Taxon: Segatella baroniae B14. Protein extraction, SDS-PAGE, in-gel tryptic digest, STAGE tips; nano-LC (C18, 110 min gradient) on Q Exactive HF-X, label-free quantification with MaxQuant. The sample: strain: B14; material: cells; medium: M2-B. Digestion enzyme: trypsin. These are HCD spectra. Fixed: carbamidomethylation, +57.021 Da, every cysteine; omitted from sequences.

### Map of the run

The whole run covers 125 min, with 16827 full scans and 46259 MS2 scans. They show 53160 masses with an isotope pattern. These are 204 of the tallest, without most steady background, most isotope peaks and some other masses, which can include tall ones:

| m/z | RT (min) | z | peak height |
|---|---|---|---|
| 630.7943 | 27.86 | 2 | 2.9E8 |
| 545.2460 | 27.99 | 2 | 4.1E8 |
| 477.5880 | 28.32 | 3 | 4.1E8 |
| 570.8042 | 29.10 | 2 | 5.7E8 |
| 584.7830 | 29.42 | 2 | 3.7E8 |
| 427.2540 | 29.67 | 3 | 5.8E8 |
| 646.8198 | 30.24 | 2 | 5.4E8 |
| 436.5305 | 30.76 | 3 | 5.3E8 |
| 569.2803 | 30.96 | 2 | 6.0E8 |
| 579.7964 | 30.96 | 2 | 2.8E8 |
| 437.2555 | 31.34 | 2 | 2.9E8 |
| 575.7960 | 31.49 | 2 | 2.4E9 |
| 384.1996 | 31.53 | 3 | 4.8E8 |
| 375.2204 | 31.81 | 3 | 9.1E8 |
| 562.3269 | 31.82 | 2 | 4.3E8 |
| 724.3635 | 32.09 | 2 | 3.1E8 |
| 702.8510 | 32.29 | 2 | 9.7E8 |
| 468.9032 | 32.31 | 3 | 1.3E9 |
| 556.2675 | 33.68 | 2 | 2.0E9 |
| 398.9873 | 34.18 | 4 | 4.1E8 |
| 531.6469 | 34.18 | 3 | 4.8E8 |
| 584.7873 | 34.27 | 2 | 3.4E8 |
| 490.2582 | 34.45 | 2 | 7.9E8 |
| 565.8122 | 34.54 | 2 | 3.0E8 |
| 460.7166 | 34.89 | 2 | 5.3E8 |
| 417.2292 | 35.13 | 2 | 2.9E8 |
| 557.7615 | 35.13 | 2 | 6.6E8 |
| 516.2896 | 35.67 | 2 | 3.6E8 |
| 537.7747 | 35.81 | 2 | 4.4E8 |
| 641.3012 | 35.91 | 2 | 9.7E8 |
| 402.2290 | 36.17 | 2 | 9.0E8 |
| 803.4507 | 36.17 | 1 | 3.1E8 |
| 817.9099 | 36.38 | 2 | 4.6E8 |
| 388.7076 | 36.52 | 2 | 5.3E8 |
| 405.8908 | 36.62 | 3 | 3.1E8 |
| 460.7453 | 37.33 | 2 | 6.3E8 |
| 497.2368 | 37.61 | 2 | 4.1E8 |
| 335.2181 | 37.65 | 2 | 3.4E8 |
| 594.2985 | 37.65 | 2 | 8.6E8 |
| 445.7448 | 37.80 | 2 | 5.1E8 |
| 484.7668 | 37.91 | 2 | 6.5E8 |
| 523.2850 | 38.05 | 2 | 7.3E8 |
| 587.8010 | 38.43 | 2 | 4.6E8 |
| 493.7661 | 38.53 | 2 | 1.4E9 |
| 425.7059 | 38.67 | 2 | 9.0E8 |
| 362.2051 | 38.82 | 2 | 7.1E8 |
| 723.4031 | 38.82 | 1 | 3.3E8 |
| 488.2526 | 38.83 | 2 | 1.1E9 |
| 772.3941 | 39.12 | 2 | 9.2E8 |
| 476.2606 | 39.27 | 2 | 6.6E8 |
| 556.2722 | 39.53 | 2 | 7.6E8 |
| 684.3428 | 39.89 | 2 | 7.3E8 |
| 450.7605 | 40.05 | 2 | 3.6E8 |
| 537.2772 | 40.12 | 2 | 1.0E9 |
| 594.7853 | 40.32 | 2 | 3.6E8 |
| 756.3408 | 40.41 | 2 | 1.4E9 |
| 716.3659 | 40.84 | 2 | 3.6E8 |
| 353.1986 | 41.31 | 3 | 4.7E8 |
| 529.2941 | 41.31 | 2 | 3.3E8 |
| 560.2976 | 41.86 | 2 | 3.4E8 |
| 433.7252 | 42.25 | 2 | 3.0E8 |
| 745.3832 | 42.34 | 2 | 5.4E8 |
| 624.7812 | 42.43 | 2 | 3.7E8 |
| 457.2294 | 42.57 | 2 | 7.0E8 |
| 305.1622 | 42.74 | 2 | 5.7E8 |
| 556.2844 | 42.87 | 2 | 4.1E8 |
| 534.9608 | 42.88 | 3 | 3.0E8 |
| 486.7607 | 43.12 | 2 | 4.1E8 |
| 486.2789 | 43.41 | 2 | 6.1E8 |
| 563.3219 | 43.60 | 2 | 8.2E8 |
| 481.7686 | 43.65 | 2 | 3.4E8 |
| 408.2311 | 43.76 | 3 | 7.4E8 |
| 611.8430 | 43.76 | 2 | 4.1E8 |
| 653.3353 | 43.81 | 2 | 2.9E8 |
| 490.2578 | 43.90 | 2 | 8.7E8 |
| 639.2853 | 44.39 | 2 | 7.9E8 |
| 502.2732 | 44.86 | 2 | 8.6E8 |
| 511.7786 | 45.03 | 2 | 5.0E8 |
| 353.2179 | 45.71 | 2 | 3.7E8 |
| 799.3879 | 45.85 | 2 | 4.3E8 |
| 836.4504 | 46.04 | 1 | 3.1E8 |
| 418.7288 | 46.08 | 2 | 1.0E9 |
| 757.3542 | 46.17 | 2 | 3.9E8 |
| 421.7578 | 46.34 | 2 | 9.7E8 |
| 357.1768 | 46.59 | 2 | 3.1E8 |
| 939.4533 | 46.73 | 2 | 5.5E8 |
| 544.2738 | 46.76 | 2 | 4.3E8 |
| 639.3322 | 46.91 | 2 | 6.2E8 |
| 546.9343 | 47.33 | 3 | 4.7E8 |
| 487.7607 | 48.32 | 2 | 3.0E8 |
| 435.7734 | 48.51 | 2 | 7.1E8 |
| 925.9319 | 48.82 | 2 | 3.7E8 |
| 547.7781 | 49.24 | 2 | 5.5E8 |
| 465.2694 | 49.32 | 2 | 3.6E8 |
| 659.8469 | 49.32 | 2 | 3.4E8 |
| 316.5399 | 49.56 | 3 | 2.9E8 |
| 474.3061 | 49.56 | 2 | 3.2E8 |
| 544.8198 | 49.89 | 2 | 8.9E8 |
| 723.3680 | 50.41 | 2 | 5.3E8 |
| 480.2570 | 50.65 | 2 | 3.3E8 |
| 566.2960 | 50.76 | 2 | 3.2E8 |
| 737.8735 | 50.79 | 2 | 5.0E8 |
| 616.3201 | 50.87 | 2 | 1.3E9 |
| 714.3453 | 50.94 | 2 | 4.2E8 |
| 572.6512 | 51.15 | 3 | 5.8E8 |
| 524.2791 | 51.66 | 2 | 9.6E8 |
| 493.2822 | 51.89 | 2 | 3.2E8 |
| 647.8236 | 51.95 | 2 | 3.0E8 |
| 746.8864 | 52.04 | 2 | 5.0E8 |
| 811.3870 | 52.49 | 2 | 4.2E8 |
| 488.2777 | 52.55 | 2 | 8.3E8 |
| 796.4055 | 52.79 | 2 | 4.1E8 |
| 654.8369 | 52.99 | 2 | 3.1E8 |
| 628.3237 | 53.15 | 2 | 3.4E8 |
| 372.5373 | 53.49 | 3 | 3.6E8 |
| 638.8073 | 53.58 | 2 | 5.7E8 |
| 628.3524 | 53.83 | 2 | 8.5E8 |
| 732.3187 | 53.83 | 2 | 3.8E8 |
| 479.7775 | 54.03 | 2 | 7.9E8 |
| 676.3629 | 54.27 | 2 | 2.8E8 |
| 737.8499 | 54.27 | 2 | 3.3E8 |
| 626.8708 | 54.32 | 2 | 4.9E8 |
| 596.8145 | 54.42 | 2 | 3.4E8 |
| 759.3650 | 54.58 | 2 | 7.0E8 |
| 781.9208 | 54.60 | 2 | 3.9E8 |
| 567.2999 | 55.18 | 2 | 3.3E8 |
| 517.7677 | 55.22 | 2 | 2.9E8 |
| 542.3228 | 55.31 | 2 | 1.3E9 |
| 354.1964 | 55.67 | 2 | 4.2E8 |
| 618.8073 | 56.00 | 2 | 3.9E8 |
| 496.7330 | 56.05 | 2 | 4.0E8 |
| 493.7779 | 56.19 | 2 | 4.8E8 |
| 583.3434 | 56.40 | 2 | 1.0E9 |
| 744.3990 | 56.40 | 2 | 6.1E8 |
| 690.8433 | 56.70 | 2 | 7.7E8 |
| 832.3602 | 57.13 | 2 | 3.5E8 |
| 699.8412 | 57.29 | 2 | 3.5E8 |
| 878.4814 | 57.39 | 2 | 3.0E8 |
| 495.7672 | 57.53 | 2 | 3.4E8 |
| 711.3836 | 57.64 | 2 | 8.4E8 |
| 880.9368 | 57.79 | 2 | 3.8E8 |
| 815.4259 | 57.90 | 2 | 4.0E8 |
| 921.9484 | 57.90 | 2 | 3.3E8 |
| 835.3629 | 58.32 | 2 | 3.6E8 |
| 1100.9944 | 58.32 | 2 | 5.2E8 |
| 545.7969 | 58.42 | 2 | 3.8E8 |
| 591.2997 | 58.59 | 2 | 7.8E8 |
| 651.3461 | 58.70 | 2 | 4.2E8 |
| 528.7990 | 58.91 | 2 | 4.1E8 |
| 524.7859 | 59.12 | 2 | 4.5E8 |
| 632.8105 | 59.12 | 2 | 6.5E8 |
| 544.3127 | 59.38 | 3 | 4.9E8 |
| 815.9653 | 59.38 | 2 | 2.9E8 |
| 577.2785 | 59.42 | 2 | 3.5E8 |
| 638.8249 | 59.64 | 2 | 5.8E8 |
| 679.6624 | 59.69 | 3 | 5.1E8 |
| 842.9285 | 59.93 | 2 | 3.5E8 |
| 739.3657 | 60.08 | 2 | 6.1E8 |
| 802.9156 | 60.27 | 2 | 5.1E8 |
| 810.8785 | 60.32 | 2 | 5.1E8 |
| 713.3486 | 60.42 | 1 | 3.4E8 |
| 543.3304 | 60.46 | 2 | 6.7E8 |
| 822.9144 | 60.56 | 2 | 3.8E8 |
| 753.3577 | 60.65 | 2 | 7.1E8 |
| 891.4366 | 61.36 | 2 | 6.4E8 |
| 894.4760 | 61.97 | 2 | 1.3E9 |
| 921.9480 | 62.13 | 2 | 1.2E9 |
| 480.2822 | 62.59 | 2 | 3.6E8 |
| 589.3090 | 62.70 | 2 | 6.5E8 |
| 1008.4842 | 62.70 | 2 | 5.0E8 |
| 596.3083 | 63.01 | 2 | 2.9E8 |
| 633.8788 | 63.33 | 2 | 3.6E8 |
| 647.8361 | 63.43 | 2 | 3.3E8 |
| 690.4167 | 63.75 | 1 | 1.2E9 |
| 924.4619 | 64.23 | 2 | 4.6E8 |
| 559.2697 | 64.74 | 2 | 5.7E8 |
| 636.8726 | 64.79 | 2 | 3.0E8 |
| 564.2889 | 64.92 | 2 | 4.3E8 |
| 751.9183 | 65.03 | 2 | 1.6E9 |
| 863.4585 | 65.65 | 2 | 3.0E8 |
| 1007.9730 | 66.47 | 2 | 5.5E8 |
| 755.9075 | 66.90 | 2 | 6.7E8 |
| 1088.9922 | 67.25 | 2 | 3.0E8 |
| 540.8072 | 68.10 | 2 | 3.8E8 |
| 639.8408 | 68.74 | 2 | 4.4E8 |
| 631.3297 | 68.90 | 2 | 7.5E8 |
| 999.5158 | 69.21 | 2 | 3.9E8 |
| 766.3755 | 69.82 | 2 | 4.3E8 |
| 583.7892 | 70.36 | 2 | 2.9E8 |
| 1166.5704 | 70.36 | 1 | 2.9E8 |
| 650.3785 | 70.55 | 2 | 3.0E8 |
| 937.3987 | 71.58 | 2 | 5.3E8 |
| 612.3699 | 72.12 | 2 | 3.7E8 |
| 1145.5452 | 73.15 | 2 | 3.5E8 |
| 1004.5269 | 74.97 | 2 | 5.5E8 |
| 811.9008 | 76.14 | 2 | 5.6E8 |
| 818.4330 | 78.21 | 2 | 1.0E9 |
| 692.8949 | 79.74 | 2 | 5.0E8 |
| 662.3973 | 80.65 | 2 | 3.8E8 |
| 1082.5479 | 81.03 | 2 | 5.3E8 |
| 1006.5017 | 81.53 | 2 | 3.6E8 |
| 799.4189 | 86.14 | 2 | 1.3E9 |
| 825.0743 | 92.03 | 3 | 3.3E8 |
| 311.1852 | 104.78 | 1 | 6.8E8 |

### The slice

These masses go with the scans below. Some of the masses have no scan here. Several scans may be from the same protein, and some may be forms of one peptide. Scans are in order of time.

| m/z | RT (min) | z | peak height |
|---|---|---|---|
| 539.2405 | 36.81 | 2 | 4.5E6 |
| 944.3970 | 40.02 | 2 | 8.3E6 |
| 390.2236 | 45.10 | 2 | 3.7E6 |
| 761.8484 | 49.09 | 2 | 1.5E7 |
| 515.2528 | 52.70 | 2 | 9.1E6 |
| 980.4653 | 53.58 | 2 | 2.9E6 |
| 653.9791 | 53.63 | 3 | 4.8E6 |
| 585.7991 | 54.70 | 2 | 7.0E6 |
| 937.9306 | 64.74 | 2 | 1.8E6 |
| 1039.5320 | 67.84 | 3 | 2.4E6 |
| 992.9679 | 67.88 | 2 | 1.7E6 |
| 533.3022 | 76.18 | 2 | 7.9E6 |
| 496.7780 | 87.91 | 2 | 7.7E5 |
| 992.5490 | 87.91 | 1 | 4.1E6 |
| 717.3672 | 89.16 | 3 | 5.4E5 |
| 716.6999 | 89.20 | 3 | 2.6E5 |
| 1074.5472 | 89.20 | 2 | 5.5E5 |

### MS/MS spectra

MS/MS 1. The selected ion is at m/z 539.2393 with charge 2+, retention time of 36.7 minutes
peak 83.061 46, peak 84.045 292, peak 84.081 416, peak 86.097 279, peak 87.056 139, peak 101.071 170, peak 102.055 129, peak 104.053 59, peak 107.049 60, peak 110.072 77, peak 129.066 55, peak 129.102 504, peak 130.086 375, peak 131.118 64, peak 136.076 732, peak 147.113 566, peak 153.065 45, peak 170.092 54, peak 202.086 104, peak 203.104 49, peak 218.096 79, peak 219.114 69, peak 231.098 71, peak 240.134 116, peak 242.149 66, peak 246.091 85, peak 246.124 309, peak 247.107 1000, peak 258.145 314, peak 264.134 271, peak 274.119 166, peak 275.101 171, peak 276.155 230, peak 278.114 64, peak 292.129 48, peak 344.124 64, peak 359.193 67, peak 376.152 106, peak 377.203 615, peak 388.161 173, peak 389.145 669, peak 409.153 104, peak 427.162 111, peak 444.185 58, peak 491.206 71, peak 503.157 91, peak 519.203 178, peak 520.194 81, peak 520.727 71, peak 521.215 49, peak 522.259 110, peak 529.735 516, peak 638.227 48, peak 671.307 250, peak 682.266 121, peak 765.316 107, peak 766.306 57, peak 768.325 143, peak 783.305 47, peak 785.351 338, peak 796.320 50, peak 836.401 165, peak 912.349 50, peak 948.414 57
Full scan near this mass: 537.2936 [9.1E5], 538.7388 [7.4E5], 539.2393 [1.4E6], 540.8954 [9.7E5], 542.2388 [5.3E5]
Peak identities: 147.113 -> y1 +K | 276.155 -> y2 +E | 377.203 -> y3 +T | 671.307 -> y5 +MY | 785.351 -> y6 +N | 948.414 -> y7 +Y | 292.129 -> b2 +QY | 129.102 -> y1-18 | 130.086 -> y1-17 | 258.145 -> y2-18 | 359.193 -> y3-18 | 522.259 -> y4-18 | 768.325 -> y6-17 | 274.119 -> b2-18 | 275.101 -> b2-17 | 388.161 -> b3-18 | 389.145 -> b3-17 | 519.203 -> b4-18 | 682.266 -> b5-18 | 912.349 -> b7-18 | 101.071 -> a1 | 264.134 -> a2 | 529.735 -> parent-18^2 | 203.104 -> int(TE-28) | 218.096 -> int(NM-28) | 231.098 -> int(TE) | 246.091 -> int(NM) | 278.114 -> int(YN) | 409.153 -> int(YNM) | 84.045 -> immonium E-18 | 84.081 -> immonium K-17 | 87.056 -> immonium N | 102.055 -> immonium E | 104.053 -> immonium M | 136.076 -> immonium Y
Plausible peptides: {"QYNMYTEK isolated at M+1": 0.99}
Source protein: YARHG domain-containing protein (PBR_0857, D8E0N2, Segatella baroniae)

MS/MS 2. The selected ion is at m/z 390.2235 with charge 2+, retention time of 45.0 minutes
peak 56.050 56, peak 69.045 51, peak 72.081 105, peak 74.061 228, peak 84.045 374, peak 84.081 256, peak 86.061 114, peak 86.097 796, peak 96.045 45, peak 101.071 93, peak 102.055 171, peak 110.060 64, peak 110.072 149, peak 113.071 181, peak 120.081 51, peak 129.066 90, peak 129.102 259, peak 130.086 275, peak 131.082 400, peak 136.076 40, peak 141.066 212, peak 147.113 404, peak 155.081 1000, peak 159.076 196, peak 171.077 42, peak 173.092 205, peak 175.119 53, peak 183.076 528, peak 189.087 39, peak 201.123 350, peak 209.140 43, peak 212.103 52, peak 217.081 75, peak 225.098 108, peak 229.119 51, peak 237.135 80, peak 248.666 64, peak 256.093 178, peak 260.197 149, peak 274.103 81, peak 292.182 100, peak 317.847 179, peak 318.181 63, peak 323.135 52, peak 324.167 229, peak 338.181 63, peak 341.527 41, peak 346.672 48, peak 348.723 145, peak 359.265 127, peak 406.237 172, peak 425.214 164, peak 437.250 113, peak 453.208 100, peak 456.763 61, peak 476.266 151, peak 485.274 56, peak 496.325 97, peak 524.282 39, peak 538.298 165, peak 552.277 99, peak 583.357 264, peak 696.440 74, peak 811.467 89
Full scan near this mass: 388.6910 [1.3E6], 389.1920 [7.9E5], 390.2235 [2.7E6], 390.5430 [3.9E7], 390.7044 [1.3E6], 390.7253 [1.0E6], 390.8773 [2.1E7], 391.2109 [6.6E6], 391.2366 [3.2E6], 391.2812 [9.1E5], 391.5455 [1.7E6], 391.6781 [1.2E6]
Peak identities: 175.119 -> y1 +R | 338.181 -> y2 +Y | 425.214 -> y3 +S | 538.298 -> y4 +L | 129.066 -> b2 +GA | 101.071 -> a2 | 86.097 -> immonium L/I | 136.076 -> immonium Y
Plausible peptides: {"GAILSYR": 0.90}
Source protein: YARHG domain-containing protein (PBR_0857, D8E0N2, Segatella baroniae)
Probably mixed in: EAGTDLSHVIK, charge 3, m/z 390.54; its peaks: 147.113 -> y1 | 260.197 -> y2 | 359.265 -> y3 | 496.325 -> y4 | 583.357 -> y5 | 696.440 -> y6 | 811.467 -> y7

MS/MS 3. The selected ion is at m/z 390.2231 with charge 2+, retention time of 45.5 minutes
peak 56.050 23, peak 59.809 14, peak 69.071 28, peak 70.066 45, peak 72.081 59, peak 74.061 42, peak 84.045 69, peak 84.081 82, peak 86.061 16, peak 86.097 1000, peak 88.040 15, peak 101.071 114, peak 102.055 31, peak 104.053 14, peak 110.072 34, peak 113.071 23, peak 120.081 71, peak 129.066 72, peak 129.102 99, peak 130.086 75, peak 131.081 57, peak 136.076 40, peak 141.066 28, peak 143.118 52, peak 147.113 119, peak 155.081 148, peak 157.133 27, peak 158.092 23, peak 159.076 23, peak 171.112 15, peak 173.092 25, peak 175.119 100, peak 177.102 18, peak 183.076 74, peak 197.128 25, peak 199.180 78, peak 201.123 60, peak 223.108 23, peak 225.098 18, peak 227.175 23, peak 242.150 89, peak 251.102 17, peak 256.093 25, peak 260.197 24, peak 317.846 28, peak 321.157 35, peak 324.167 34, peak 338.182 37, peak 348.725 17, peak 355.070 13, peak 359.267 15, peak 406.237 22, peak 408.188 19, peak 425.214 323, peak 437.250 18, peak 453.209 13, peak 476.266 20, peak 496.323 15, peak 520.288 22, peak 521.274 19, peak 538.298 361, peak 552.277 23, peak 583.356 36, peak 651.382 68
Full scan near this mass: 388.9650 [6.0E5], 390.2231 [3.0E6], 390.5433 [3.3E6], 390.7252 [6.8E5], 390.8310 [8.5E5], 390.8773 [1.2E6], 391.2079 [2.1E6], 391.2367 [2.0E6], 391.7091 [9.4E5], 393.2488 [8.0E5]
Same precursor as scan 2 and at about the same time. Shared peaks include scan 2's b2, y1, y2, y3 and y4.
Peak identities: 175.119 -> y1 +R | 338.182 -> y2 +Y | 425.214 -> y3 +S | 538.298 -> y4 +L | 651.382 -> y5 +I | 129.066 -> b2 +GA | 242.150 -> b3 +I | 158.092 -> y1-17 | 321.157 -> y2-17 | 408.188 -> y3-17 | 520.288 -> y4-18 | 521.274 -> y4-17 | 101.071 -> a2 | 199.180 -> int(IL-28) | 201.123 -> int(LS) | 223.108 -> int(SY-28) | 227.175 -> int(IL) | 251.102 -> int(SY) | 86.097 -> immonium L/I | 136.076 -> immonium Y
Plausible peptides: {"GAILSYR": 0.99}
Source protein: YARHG domain-containing protein (PBR_0857, D8E0N2, Segatella baroniae)

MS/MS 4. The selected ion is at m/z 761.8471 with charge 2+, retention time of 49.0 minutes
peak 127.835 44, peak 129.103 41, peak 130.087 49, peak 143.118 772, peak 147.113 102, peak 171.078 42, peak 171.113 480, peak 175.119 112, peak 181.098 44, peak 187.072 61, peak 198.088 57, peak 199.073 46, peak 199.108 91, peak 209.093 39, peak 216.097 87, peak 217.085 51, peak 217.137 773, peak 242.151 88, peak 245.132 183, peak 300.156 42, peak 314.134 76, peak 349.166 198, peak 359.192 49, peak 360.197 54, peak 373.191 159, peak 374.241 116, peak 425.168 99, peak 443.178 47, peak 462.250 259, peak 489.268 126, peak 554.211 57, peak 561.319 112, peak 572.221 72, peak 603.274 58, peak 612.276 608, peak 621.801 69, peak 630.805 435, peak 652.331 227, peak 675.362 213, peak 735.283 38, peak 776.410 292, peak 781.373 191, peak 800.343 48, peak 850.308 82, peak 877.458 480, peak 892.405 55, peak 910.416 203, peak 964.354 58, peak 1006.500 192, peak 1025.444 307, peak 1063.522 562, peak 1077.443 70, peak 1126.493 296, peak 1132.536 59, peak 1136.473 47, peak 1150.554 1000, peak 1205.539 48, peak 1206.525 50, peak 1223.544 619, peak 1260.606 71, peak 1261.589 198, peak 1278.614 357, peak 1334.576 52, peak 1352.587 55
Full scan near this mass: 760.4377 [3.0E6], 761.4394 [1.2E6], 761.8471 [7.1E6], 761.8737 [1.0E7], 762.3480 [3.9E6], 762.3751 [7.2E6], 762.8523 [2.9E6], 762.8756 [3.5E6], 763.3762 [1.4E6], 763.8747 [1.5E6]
Peak identities: 147.113 -> y1 +K | 374.241 -> y3 +NI | 489.268 -> y4 +D | 652.331 -> y5 +Y | 781.373 -> y6 +E | 910.416 -> y7 +E | 1025.444 -> y8 +D | 1126.493 -> y9 +T | 1223.544 -> y10 +P | 612.276 -> y10^2 | 1352.587 -> y11 +E | 171.113 -> b2 +GI | 300.156 -> b3 +E | 129.103 -> y1-18 | 130.087 -> y1-17 | 892.405 -> y7-18 | 1205.539 -> y10-18 | 1206.525 -> y10-17 | 603.274 -> y10-18^2 | 1334.576 -> y11-18 | 143.118 -> a2 | 314.134 -> int(PTD) | 443.178 -> int(EPTD) | 572.221 -> int(PTDEE) | 735.283 -> int(PTDEEY)
Plausible peptides: {"GIEPTDEEYDNIK": 0.99}
Source protein: YARHG domain-containing protein (PBR_0857, D8E0N2, Segatella baroniae)

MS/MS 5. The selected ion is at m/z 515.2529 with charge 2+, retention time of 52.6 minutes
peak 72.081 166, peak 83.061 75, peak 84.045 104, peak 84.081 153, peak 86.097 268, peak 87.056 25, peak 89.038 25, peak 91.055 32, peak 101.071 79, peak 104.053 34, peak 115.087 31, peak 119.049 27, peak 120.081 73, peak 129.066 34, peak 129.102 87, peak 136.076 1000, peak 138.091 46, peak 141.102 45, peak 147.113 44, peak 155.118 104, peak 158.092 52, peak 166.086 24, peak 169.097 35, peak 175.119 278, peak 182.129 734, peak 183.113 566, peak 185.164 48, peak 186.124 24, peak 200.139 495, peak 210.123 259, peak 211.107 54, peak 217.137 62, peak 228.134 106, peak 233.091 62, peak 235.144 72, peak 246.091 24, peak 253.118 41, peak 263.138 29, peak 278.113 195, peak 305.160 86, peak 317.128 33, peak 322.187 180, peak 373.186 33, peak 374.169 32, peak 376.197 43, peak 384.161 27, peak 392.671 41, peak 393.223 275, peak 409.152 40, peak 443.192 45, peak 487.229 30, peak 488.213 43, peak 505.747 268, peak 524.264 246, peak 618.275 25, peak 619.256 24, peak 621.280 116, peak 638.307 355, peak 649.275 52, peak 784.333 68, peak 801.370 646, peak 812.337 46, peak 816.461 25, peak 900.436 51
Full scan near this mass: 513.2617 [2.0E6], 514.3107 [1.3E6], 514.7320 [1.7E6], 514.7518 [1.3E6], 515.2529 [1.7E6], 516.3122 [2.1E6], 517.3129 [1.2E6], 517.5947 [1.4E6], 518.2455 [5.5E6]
Peak identities: 175.119 -> y1 +R | 322.187 -> y2 +F | 393.223 -> y3 +A | 524.264 -> y4 +M | 638.307 -> y5 +N | 801.370 -> y6 +Y | 900.436 -> y7 +V | 228.134 -> b2 +QV | 158.092 -> y1-17 | 305.160 -> y2-17 | 376.197 -> y3-17 | 621.280 -> y5-17 | 392.671 -> y6-17^2 | 210.123 -> b2-18 | 211.107 -> b2-17 | 373.186 -> b3-18 | 374.169 -> b3-17 | 487.229 -> b4-18 | 488.213 -> b4-17 | 618.275 -> b5-18 | 619.256 -> b5-17 | 101.071 -> a1 | 200.139 -> a2 | 505.747 -> parent-18^2 | 235.144 -> int(VY-28) | 246.091 -> int(NM) | 263.138 -> int(VY) | 278.113 -> int(YN) | 317.128 -> int(NMA) | 409.152 -> int(YNM) | 72.081 -> immonium V | 84.045 -> immonium Q-17 | 87.056 -> immonium N | 104.053 -> immonium M | 120.081 -> immonium F | 136.076 -> immonium Y
Plausible peptides: {"QVYNMAFR isolated at M+1": 0.99}
Source protein: Uncharacterized protein (PBR_1968, D8DWD8, Segatella baroniae)

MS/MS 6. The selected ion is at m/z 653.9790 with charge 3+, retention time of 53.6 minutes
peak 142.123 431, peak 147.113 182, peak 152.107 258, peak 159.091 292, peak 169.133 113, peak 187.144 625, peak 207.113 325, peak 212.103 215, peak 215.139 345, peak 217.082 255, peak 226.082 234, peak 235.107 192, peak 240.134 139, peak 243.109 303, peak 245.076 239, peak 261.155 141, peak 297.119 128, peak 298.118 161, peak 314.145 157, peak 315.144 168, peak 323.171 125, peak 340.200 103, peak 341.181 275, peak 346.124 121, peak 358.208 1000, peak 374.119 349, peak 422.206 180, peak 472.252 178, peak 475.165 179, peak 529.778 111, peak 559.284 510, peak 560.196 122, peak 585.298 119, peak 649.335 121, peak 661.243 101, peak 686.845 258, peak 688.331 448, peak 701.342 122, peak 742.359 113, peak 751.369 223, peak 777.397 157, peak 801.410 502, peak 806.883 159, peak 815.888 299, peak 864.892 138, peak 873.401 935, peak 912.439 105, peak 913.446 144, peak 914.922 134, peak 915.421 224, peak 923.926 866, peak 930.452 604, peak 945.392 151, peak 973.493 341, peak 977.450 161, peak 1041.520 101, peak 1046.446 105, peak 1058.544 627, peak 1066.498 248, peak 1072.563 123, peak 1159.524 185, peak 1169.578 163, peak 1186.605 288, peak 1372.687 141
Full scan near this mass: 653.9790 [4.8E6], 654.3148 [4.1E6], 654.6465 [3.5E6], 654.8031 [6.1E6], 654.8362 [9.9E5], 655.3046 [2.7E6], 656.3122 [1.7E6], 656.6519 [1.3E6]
Peak identities: 147.113 -> y1 +K | 261.155 -> y2 +N | 358.208 -> y3 +P | 472.252 -> y4 +N | 559.284 -> y5 +S | 688.331 -> y6 +E | 801.410 -> y7 +L | 930.452 -> y8 +E | 1058.544 -> y9 +K | 529.778 -> y9^2 | 1186.605 -> y10 +Q | 1372.687 -> y11 +W | 686.845 -> y11^2 | 751.369 -> y12^2 +E | 815.888 -> y13^2 +E | 873.401 -> y14^2 +D | 923.926 -> y15^2 +T | 215.139 -> b2 +LT | 1159.524 -> b9 | 340.200 -> y3-18 | 341.181 -> y3-17 | 912.439 -> y8-18 | 1041.520 -> y9-17 | 1169.578 -> y10-17 | 585.298 -> y10-17^2 | 742.359 -> y12-18^2 | 806.883 -> y13-18^2 | 864.892 -> y14-17^2 | 914.922 -> y15-18^2 | 187.144 -> a2 | 212.103 -> int(NP) | 217.082 -> int(TD) | 245.076 -> int(DE) | 315.144 -> int(WQ) | 346.124 -> int(TDE) | 374.119 -> int(DEE) | 475.165 -> int(TDEE) | 560.196 -> int(DEEW) | 159.091 -> immonium W | 915.421 -> y15-18^2 M+1
Plausible peptides: {"LTDEEWQKELESNPNK": 0.99}
Source protein: YARHG domain-containing protein (PBR_0857, D8E0N2, Segatella baroniae)

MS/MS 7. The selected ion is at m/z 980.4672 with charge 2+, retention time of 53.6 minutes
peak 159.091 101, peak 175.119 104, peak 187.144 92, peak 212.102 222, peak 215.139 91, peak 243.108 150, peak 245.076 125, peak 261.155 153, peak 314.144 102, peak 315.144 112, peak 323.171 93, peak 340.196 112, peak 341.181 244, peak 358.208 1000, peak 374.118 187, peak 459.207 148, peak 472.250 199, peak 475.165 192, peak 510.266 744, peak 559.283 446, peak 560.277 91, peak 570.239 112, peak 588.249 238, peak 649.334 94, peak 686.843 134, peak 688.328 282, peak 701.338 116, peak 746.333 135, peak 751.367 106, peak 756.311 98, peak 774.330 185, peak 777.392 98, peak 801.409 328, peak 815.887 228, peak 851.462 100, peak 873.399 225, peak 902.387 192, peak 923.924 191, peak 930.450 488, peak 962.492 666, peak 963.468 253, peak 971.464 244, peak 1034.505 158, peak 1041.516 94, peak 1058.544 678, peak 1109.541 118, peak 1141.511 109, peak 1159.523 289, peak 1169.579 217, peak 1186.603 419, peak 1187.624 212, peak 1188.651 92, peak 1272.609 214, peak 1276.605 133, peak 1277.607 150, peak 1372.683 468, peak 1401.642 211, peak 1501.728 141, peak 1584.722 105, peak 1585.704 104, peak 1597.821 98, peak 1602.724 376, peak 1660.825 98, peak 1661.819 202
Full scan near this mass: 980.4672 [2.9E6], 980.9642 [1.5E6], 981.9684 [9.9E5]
Same neutral mass as scan 6, at another charge and at about the same time. The peaks in common include scan 6's y9, y10, y11, y11^2, y12^2, y13^2, y14^2 and y15^2.
Peak identities: 261.155 -> y2 +NK | 358.208 -> y3 +P | 472.250 -> y4 +N | 559.283 -> y5 +S | 688.328 -> y6 +E | 801.409 -> y7 +L | 930.450 -> y8 +E | 1058.544 -> y9 +K | 1186.603 -> y10 +Q | 1372.683 -> y11 +W | 686.843 -> y11^2 | 1501.728 -> y12 +E | 751.367 -> y12^2 | 815.887 -> y13^2 +E | 873.399 -> y14^2 +D | 923.924 -> y15^2 +T | 215.139 -> b2 +LT | 459.207 -> b4 +DE | 588.249 -> b5 +E | 774.330 -> b6 +W | 902.387 -> b7 +Q | 1159.523 -> b9 +KE | 1272.609 -> b10 +L | 1401.642 -> b11 +E | 1602.724 -> b13 +SN | 340.196 -> y3-18 | 341.181 -> y3-17 | 1041.516 -> y9-17 | 1169.579 -> y10-17 | 570.239 -> b5-18 | 756.311 -> b6-18 | 1141.511 -> b9-18 | 1584.722 -> b13-18 | 1585.704 -> b13-17 | 187.144 -> a2 | 746.333 -> a6 | 971.464 -> parent-18^2 | 212.102 -> int(NP) | 245.076 -> int(DE) | 315.144 -> int(WQ) | 374.118 -> int(DEE) | 475.165 -> int(TDEE) | 159.091 -> immonium W
Plausible peptides: {"LTDEEWQKELESNPNK": 0.99}
Source protein: YARHG domain-containing protein (PBR_0857, D8E0N2, Segatella baroniae)

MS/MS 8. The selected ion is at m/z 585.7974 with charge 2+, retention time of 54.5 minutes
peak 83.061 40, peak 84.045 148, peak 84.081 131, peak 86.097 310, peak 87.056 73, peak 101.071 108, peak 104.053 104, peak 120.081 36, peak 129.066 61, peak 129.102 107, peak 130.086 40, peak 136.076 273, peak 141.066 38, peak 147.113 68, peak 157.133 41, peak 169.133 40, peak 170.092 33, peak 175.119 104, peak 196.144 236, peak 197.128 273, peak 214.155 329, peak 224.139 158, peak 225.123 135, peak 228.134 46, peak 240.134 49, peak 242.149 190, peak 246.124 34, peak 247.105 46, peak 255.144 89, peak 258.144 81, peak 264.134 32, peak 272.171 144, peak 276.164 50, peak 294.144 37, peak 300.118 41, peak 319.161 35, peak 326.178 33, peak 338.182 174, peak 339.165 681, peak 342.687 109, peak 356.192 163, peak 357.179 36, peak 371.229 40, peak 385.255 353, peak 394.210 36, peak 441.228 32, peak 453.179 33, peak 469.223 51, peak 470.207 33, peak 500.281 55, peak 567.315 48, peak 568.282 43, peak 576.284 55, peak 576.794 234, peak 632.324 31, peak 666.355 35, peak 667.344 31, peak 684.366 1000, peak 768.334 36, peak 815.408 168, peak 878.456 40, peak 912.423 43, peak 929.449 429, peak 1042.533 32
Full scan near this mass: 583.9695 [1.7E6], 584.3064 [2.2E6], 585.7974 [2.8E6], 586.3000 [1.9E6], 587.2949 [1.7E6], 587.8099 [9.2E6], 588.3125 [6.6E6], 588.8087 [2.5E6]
Peak identities: 175.119 -> y1 +R | 272.171 -> y2 +P | 385.255 -> y3 +L | 500.281 -> y4 +D | 684.366 -> y6 +PS | 342.687 -> y6^2 | 815.408 -> y7 +M | 929.449 -> y8 +N | 1042.533 -> y9 +L | 242.149 -> b2 +QL | 356.192 -> b3 +N | 255.144 -> y2-17 | 666.355 -> y6-18 | 667.344 -> y6-17 | 912.423 -> y8-17 | 224.139 -> b2-18 | 225.123 -> b2-17 | 338.182 -> b3-18 | 339.165 -> b3-17 | 469.223 -> b4-18 | 470.207 -> b4-17 | 768.334 -> b7-18 | 101.071 -> a1 | 214.155 -> a2 | 576.794 -> parent-18^2 | 228.134 -> int(LN) | 300.118 -> int(PSD) | 84.045 -> immonium Q-17 | 86.097 -> immonium L/I | 87.056 -> immonium N | 104.053 -> immonium M
Plausible peptides: {"QLNMPSDLPR": 0.99}
Source protein: YARHG domain-containing protein (PBR_0857, D8E0N2, Segatella baroniae)

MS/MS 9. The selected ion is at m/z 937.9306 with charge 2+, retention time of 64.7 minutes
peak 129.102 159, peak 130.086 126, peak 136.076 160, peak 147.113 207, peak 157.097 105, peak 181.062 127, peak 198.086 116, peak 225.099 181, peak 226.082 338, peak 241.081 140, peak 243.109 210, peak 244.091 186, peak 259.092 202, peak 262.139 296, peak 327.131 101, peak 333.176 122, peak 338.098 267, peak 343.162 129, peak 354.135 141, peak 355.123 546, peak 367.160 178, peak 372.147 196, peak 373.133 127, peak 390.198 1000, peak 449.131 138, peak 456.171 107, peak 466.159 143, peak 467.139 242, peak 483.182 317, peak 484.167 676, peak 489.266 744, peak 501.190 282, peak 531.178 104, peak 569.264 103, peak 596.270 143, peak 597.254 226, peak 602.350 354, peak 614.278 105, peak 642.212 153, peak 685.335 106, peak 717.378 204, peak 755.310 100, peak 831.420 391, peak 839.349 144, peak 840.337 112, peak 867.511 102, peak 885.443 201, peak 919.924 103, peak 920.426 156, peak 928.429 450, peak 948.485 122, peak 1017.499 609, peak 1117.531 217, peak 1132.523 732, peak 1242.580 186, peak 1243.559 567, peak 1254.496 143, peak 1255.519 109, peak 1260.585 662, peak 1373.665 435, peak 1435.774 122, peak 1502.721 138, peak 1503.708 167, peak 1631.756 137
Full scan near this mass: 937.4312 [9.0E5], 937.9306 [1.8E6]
Peak identities: 147.113 -> y1 +K | 262.139 -> y2 +D | 333.176 -> y3 +A | 390.198 -> y4 +G | 489.266 -> y5 +V | 602.350 -> y6 +I | 717.378 -> y7 +D | 831.420 -> y8 +N | 1017.499 -> y9 +W | 1132.523 -> y10 +D | 1260.585 -> y11 +Q | 1373.665 -> y12 +I | 1502.721 -> y13 +E | 1631.756 -> y14 +E | 243.109 -> b2 +QN | 372.147 -> b3 +E | 501.190 -> b4 +E | 614.278 -> b5 +I | 129.102 -> y1-18 | 130.086 -> y1-17 | 1242.580 -> y11-18 | 1243.559 -> y11-17 | 225.099 -> b2-18 | 226.082 -> b2-17 | 355.123 -> b3-17 | 483.182 -> b4-18 | 484.167 -> b4-17 | 596.270 -> b5-18 | 597.254 -> b5-17 | 839.349 -> b7-18 | 840.337 -> b7-17 | 1254.496 -> b10-18 | 928.429 -> parent-18^2 | 157.097 -> int(VG) | 241.081 -> int(EE-18) | 244.091 -> int(NE) | 259.092 -> int(EE) | 343.162 -> int(NDI) | 373.133 -> int(NEE)
Plausible peptides: {"QNEEIQDWNDIVGADK isolated at M+1": 0.99}
Source protein: YARHG domain-containing protein (PBR_0857, D8E0N2, Segatella baroniae)

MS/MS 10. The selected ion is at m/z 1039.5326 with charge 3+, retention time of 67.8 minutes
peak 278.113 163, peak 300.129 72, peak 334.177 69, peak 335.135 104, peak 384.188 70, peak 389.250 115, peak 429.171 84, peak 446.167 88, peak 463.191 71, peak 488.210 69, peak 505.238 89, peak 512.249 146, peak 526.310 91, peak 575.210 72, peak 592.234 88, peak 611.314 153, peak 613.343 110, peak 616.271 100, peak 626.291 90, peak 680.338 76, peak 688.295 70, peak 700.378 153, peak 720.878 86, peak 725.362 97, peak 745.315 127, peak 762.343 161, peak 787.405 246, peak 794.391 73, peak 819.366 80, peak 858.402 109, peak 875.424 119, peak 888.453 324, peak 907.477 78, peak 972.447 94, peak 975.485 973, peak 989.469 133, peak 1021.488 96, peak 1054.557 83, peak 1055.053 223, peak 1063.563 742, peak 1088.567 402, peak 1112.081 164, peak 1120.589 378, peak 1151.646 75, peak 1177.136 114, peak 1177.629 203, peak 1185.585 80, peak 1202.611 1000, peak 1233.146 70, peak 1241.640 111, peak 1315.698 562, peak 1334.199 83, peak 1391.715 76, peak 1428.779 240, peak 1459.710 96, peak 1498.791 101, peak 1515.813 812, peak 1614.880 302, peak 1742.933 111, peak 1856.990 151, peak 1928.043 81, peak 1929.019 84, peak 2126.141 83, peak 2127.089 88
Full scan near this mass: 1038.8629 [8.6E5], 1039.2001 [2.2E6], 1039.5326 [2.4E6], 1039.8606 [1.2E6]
Peak identities: 389.250 -> y3 +TIR | 526.310 -> y4 +H | 613.343 -> y5 +S | 700.378 -> y6 +S | 787.405 -> y7 +S | 888.453 -> y8 +T | 975.485 -> y9 +S | 1088.567 -> y10 +L | 1202.611 -> y11 +N | 1315.698 -> y12 +L | 1428.779 -> y13 +L | 1515.813 -> y14 +S | 1614.880 -> y15 +V | 1742.933 -> y16 +Q | 1856.990 -> y17 +N | 2126.141 -> y20 +PTA | 1063.563 -> y20^2 | 1120.589 -> y21^2 +N | 1177.136 -> y22^2 +I | 1241.640 -> y23^2 +E | 1334.199 -> y25^2 +GQ | 334.177 -> b3 +AVY | 505.238 -> b5 +NG | 762.343 -> b7 +QE | 875.424 -> b8 +I | 989.469 -> b9 +N | 1185.585 -> y11-17 | 1498.791 -> y14-17 | 1054.557 -> y20-18^2 | 1055.053 -> y20-17^2 | 1112.081 -> y21-17^2 | 1233.146 -> y23-17^2 | 488.210 -> b5-17 | 616.271 -> b6-17 | 745.315 -> b7-17 | 858.402 -> b8-17 | 972.447 -> b9-17 | 278.113 -> int(YN) | 300.129 -> int(NGQ) | 335.135 -> int(YNG) | 384.188 -> int(NPTA) | 429.171 -> int(NGQE) | 463.191 -> int(YNGQ) | 512.249 -> int(PTANQ) | 611.314 -> int(PTANQV) | 1177.629 -> y22^2 M+1
Plausible peptides: {"AVYNGQEINPTANQVSLLNLSTSSSHTIR isolated at M+2": 0.99}
Source protein: Uncharacterized protein (PBR_1968, D8DWD8, Segatella baroniae)

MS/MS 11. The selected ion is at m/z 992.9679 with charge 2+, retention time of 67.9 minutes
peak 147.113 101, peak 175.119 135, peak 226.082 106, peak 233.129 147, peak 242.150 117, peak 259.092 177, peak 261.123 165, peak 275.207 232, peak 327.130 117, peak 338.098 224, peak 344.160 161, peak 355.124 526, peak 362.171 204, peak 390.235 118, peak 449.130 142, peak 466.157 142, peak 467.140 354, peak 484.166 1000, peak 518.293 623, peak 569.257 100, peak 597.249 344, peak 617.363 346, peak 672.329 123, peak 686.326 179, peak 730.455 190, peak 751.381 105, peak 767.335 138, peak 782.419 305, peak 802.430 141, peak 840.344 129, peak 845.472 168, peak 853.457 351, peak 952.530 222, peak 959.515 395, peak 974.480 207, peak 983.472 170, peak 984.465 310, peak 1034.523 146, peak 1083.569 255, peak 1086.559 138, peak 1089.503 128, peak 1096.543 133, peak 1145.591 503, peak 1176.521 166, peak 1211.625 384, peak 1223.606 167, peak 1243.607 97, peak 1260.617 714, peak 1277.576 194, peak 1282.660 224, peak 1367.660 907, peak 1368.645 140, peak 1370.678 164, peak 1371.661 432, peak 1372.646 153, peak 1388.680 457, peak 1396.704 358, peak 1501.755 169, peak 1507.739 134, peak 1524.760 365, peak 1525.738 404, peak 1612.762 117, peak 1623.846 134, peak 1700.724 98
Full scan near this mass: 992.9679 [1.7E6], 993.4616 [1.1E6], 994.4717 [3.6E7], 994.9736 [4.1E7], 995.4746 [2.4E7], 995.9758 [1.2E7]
Peak identities: 147.113 -> y1 +K | 275.207 -> y2 +K | 390.235 -> y3 +D | 518.293 -> y5 +GA | 617.363 -> y6 +V | 730.455 -> y7 +I | 845.472 -> y8 +D | 959.515 -> y9 +N | 1145.591 -> y10 +W | 1260.617 -> y11 +D | 1388.680 -> y12 +Q | 1501.755 -> y13 +I | 751.381 -> y13^2 | 226.082 -> b2 +[-17.0265]-QN | 355.124 -> b3 +E | 484.166 -> b4 +E | 597.249 -> b5 +I | 840.344 -> b7 +QD | 1243.607 -> y11-17 | 1370.678 -> y12-18 | 1371.661 -> y12-17 | 686.326 -> y12-17^2 | 338.098 -> b3-17 | 466.157 -> b4-18 | 467.140 -> b4-17 | 327.130 -> a3 | 569.257 -> a5 | 984.465 -> parent-17^2 | 242.150 -> int(IQ) | 259.092 -> int(EE)
Plausible peptides: {"[-17.0265]-QNEEIQDWNDIVGADKK": 0.99}
Source protein: YARHG domain-containing protein (PBR_0857, D8E0N2, Segatella baroniae)

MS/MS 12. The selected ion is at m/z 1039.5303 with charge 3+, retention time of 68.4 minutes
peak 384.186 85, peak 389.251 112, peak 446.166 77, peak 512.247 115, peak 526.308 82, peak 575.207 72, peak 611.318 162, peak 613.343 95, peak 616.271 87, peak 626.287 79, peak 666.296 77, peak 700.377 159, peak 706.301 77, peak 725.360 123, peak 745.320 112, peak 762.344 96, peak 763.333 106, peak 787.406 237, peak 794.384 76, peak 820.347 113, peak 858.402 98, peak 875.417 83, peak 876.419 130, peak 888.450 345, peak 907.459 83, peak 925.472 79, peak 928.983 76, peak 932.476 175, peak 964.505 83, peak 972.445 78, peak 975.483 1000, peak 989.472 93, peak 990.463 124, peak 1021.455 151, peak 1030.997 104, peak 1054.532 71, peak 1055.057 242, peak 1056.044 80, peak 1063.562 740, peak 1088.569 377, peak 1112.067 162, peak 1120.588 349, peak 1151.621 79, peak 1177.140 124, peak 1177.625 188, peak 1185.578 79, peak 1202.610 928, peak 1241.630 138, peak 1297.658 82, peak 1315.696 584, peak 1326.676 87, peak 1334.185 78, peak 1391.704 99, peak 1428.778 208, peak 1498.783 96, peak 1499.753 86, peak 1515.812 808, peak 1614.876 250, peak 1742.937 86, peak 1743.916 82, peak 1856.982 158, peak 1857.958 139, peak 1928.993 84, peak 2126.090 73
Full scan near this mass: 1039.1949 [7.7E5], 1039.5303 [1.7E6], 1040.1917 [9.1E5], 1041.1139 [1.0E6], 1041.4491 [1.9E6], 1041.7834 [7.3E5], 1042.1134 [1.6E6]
Peak identities: 389.251 -> y3 +TIR | 526.308 -> y4 +H | 613.343 -> y5 +S | 700.377 -> y6 +S | 787.406 -> y7 +S | 888.450 -> y8 +T | 975.483 -> y9 +S | 1088.569 -> y10 +L | 1202.610 -> y11 +N | 1315.696 -> y12 +L | 1428.778 -> y13 +L | 1515.812 -> y14 +S | 1614.876 -> y15 +V | 1742.937 -> y16 +Q | 1856.982 -> y17 +N | 928.983 -> y17^2 | 964.505 -> y18^2 +A | 1063.562 -> y20^2 +PT | 1120.588 -> y21^2 +N | 1177.140 -> y22^2 +I | 1334.185 -> y25^2 +GQE | 1391.704 -> y26^2 +N[+0.9840] | 763.333 -> b7 | 876.419 -> b8 +I | 990.463 -> b9 +N | 1185.578 -> y11-17 | 1498.783 -> y14-17 | 1055.057 -> y20-17^2 | 1112.067 -> y21-17^2 | 616.271 -> b6-18 | 745.320 -> b7-18 | 858.402 -> b8-18 | 972.445 -> b9-18 | 384.186 -> int(NPTA) | 512.247 -> int(PTANQ) | 611.318 -> int(PTANQV)
Plausible peptides: {"AVYN[+0.9840]GQEINPTANQVSLLNLSTSSSHTIR isolated at M+1": 0.75, "AVYNGQEINPTANQVSLLNLSTSSSHTIR isolated at M+2": 0.10}
Either deamidation, or the instrument picked a heavier isotope.
Source protein: Uncharacterized protein (PBR_1968, D8DWD8, Segatella baroniae)

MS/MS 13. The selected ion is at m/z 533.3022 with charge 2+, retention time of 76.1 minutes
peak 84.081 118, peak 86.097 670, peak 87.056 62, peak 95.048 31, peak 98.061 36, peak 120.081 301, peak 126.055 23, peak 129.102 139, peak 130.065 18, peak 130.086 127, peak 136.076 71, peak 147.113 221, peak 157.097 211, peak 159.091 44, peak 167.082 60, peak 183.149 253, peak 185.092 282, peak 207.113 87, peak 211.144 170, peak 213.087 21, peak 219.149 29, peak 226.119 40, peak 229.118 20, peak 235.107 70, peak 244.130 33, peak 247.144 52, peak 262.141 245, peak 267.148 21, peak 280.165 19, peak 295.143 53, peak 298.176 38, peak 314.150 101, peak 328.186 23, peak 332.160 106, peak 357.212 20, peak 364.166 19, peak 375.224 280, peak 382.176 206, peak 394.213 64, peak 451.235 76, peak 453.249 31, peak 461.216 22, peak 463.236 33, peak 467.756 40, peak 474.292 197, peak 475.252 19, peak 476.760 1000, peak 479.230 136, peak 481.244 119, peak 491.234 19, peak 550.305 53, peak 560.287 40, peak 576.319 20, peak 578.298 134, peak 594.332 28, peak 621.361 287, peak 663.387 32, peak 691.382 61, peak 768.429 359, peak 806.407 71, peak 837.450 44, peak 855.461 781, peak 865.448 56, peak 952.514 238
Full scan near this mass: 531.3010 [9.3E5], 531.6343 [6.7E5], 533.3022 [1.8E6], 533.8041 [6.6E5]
Peak identities: 147.113 -> y1 +K | 262.141 -> y2 +D | 375.224 -> y3 +L | 474.292 -> y4 +V | 621.361 -> y5 +F | 768.429 -> y6 +F | 855.461 -> y7 +S | 952.514 -> y8 +P | 476.760 -> y8^2 | 211.144 -> b2 +LP | 298.176 -> b3 +S | 691.382 -> b6 +FFV | 129.102 -> y1-18 | 130.086 -> y1-17 | 244.130 -> y2-18 | 357.212 -> y3-18 | 837.450 -> y7-18 | 467.756 -> y8-18^2 | 280.165 -> b3-18 | 183.149 -> a2 | 663.387 -> a6 | 157.097 -> int(PS-28) | 167.082 -> int(PS-18) | 185.092 -> int(PS) | 207.113 -> int(SF-28) | 219.149 -> int(FV-28) | 229.118 -> int(LD) | 235.107 -> int(SF) | 247.144 -> int(FV) | 267.148 -> int(FF-28) | 295.143 -> int(FF) | 314.150 -> int(PSF-18) | 328.186 -> int(VLD) | 332.160 -> int(PSF) | 364.166 -> int(SFF-18) | 382.176 -> int(SFF) | 394.213 -> int(FFV) | 475.252 -> int(FVLD) | 479.230 -> int(PSFF) | 481.244 -> int(SFFV) | 578.298 -> int(PSFFV) | 84.081 -> immonium K-17 | 86.097 -> immonium L/I | 120.081 -> immonium F
Plausible peptides: {"LPSFFVLDK": 0.99}
Source protein: Uncharacterized protein (PBR_1968, D8DWD8, Segatella baroniae)

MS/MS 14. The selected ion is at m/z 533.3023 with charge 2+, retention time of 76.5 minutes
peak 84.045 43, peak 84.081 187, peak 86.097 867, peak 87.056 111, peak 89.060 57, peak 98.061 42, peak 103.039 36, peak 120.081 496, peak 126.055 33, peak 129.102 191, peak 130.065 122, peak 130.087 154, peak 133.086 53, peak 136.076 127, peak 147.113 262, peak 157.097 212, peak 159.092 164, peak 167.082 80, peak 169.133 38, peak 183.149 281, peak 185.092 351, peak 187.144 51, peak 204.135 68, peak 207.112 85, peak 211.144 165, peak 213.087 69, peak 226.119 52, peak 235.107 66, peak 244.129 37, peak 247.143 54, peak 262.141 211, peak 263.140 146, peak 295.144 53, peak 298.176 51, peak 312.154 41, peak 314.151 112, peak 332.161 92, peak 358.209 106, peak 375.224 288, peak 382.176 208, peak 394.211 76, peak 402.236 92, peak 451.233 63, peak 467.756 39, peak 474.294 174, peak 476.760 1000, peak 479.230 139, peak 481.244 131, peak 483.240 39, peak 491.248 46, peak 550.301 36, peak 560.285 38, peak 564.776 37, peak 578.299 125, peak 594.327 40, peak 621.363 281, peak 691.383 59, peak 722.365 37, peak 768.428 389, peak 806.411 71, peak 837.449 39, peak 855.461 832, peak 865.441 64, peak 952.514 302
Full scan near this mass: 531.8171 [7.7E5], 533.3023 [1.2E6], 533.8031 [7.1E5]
The same precursor as scan 13 and at about the same time. The peaks in common include that scan's y2, y3, y4, y5, y6, y7, y8 and y8^2.
Peak identities: 147.113 -> y1 +K | 262.141 -> y2 +D | 375.224 -> y3 +L | 474.294 -> y4 +V | 621.363 -> y5 +F | 768.428 -> y6 +F | 855.461 -> y7 +S | 952.514 -> y8 +P | 476.760 -> y8^2 | 211.144 -> b2 +LP | 298.176 -> b3 +S | 691.383 -> b6 +FFV | 129.102 -> y1-18 | 130.087 -> y1-17 | 244.129 -> y2-18 | 837.449 -> y7-18 | 467.756 -> y8-18^2 | 183.149 -> a2 | 157.097 -> int(PS-28) | 167.082 -> int(PS-18) | 185.092 -> int(PS) | 207.112 -> int(SF-28) | 235.107 -> int(SF) | 247.143 -> int(FV) | 295.144 -> int(FF) | 314.151 -> int(PSF-18) | 332.161 -> int(PSF) | 382.176 -> int(SFF) | 394.211 -> int(FFV) | 479.230 -> int(PSFF) | 481.244 -> int(SFFV) | 578.299 -> int(PSFFV) | 84.081 -> immonium K-17 | 86.097 -> immonium L/I | 120.081 -> immonium F
Plausible peptides: {"LPSFFVLDK": 0.99}
Source protein: Uncharacterized protein (PBR_1968, D8DWD8, Segatella baroniae)

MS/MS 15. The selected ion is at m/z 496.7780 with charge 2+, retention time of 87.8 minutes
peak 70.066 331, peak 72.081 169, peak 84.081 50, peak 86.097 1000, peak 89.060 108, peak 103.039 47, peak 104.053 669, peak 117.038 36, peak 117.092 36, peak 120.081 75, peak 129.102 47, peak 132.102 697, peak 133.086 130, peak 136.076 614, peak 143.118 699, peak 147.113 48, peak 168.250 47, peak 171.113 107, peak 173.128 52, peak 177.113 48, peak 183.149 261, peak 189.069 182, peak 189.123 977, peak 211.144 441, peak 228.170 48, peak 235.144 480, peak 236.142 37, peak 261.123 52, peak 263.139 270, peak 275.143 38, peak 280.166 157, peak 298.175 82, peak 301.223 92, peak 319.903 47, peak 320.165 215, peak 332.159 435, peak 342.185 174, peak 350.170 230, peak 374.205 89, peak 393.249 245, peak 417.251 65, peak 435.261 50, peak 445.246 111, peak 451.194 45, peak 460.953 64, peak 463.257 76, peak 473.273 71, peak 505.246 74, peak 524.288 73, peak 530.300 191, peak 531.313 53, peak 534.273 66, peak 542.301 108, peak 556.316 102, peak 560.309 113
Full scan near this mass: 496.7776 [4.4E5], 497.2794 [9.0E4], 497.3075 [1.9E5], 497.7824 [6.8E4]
Peak identities: 132.102 -> y1 +L | 189.123 -> y2 +G | 320.165 -> y3 +M | 530.300 -> y5 +PL | 263.139 -> b2 +YV | 350.170 -> b3 +S | 463.257 -> b4 +L | 560.309 -> b5 +P | 171.113 -> y2-18 | 332.159 -> b3-18 | 445.246 -> b4-18 | 542.301 -> b5-18 | 235.144 -> a2 | 435.261 -> a4 | 183.149 -> int(LP-28) | 189.069 -> int(MG) | 211.144 -> int(LP) | 280.166 -> int(SLP-18) | 298.175 -> int(SLP) | 342.185 -> int(PLM) | 70.066 -> immonium P | 72.081 -> immonium V | 86.097 -> immonium L/I | 104.053 -> immonium M | 136.076 -> immonium Y
Plausible peptides: {"YVSLPLMGL": 0.99}
Source protein: Uncharacterized protein (PBR_1968, D8DWD8, Segatella baroniae)

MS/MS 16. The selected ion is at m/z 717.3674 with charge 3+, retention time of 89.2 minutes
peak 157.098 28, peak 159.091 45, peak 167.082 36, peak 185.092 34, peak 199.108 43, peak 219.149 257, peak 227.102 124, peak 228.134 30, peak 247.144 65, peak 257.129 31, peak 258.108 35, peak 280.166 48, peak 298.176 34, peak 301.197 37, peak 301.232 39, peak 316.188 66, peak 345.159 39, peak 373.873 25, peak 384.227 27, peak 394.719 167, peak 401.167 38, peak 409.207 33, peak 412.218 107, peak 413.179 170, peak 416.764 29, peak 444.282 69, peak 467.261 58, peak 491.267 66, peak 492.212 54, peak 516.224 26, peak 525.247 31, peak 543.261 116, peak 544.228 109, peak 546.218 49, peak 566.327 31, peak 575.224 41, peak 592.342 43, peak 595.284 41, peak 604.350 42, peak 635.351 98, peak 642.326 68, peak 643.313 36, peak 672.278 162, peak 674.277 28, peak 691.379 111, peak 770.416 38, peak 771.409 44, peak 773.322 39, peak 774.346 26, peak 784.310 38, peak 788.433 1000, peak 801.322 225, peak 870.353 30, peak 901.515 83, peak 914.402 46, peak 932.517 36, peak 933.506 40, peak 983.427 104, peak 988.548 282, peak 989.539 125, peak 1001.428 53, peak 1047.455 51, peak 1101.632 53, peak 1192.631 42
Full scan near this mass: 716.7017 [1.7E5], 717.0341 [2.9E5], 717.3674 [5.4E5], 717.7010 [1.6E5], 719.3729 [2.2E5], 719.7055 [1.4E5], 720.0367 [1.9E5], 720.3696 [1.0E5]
Peak identities: 491.267 -> y4 | 604.350 -> y5 +L | 691.379 -> y6 +S | 788.433 -> y7 +P | 394.719 -> y7^2 | 901.515 -> y8 +L | 988.548 -> y9 +S | 1101.632 -> y10 +I | 247.144 -> b2 +FV | 1047.455 -> b8 | 770.416 -> y7-18 | 771.409 -> y7-17 | 219.149 -> a2 | 157.098 -> int(PS-28) | 167.082 -> int(PS-18) | 185.092 -> int(PS) | 199.108 -> int(PE-28) | 227.102 -> int(PE) | 228.134 -> int(LN) | 258.108 -> int(QE) | 280.166 -> int(SLP-18) | 298.176 -> int(SLP) | 345.159 -> int(NMV) | 412.218 -> int(PSLN) | 413.179 -> int(PEW) | 543.261 -> int(PSLNM) | 575.224 -> int(EWMQ) | 642.326 -> int(PSLNMV) | 672.278 -> int(PEWMQ) | 801.322 -> int(PEWMQE) | 159.091 -> immonium W
Plausible peptides: {"FVPEWMQEISLPSLNMVK isolated at M+2": 0.90}
Source protein: YARHG domain-containing protein (PBR_0857, D8E0N2, Segatella baroniae)

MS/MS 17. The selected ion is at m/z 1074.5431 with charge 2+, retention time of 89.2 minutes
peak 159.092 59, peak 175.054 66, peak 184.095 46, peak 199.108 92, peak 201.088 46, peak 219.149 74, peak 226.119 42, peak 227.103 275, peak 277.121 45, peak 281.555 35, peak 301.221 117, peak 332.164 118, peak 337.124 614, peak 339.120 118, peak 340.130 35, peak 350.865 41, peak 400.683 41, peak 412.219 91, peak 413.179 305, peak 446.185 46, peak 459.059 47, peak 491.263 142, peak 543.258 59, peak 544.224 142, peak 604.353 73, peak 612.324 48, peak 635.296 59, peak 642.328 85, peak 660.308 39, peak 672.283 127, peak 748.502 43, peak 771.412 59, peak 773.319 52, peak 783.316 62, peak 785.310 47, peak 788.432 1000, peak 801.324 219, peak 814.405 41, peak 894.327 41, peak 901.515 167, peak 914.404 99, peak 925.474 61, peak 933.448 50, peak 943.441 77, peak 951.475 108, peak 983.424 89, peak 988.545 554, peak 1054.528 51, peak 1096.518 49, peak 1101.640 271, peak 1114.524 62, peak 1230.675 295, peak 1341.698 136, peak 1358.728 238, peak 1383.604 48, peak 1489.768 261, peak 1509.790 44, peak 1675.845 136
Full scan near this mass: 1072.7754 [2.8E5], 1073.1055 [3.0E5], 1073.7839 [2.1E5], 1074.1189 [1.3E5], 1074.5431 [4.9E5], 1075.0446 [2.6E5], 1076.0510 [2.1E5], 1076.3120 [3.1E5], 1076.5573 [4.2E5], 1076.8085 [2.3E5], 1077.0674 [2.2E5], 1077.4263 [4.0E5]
Peak identities: 491.263 -> y4 | 604.353 -> y5 +L | 788.432 -> y7 +PS | 901.515 -> y8 +L | 988.545 -> y9 +S | 1101.640 -> y10 +I | 1230.675 -> y11 +E | 1358.728 -> y12 +Q | 1489.768 -> y13 +M | 1675.845 -> y14 +W | 951.475 -> y16^2 +PE | 771.412 -> y7-17 | 1341.698 -> y12-17 | 219.149 -> a2 | 199.108 -> int(PE-28) | 227.103 -> int(PE) | 412.219 -> int(PSLN) | 413.179 -> int(PEW) | 446.185 -> int(WMQ) | 543.258 -> int(PSLNM) | 544.224 -> int(PEWM) | 642.328 -> int(PSLNMV) | 672.283 -> int(PEWMQ) | 801.324 -> int(PEWMQE) | 159.092 -> immonium W
Plausible peptides: {"FVPEWMQEISLPSLNMVK": 0.99}
Source protein: YARHG domain-containing protein (PBR_0857, D8E0N2, Segatella baroniae)

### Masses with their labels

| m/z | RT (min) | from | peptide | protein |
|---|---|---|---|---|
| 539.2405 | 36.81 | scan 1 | QYNMYTEK isolated at M+1 | YARHG domain-containing protein (D8E0N2) |
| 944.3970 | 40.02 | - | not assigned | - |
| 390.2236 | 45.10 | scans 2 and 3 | GAILSYR | YARHG domain-containing protein (D8E0N2) |
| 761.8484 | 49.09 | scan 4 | GIEPTDEEYDNIK | YARHG domain-containing protein (D8E0N2) |
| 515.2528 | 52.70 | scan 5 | QVYNMAFR isolated at M+1 | Uncharacterized protein (D8DWD8) |
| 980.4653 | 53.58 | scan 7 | LTDEEWQKELESNPNK | YARHG domain-containing protein (D8E0N2) |
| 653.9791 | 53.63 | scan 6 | LTDEEWQKELESNPNK | YARHG domain-containing protein (D8E0N2) |
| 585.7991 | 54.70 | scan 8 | QLNMPSDLPR | YARHG domain-containing protein (D8E0N2) |
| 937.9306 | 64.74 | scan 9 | QNEEIQDWNDIVGADK isolated at M+1 | YARHG domain-containing protein (D8E0N2) |
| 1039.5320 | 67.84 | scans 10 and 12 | AVYNGQEINPTANQVSLLNLSTSSSHTIR isolated at M+2 | Uncharacterized protein (D8DWD8) |
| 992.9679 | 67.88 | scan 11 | [-17.0265]-QNEEIQDWNDIVGADKK | YARHG domain-containing protein (D8E0N2) |
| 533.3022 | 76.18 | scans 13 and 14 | LPSFFVLDK | Uncharacterized protein (D8DWD8) |
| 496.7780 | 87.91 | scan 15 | YVSLPLMGL | Uncharacterized protein (D8DWD8) |
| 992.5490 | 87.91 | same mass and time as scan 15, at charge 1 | YVSLPLMGL | Uncharacterized protein (D8DWD8) |
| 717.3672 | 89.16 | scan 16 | FVPEWMQEISLPSLNMVK isolated at M+2 | YARHG domain-containing protein (D8E0N2) |
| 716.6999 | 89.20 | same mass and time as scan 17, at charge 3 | FVPEWMQEISLPSLNMVK | YARHG domain-containing protein (D8E0N2) |
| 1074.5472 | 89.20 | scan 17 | FVPEWMQEISLPSLNMVK | YARHG domain-containing protein (D8E0N2) |

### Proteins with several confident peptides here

- Scans 1, 2, 3, 4, 6, 7, 8, 9, 11, 16 and 17: 8 peptides of YARHG domain-containing protein (PBR_0857, D8E0N2, Segatella baroniae). These scans cover residues 578-585, 610-622, 638-654 and 700-750 of its 761 residues.
- Scans 5, 10, 12, 13, 14 and 15: 4 peptides of Uncharacterized protein (PBR_1968, D8DWD8, Segatella baroniae). These scans cover residues 107-115 and 187-232 of its 603 residues.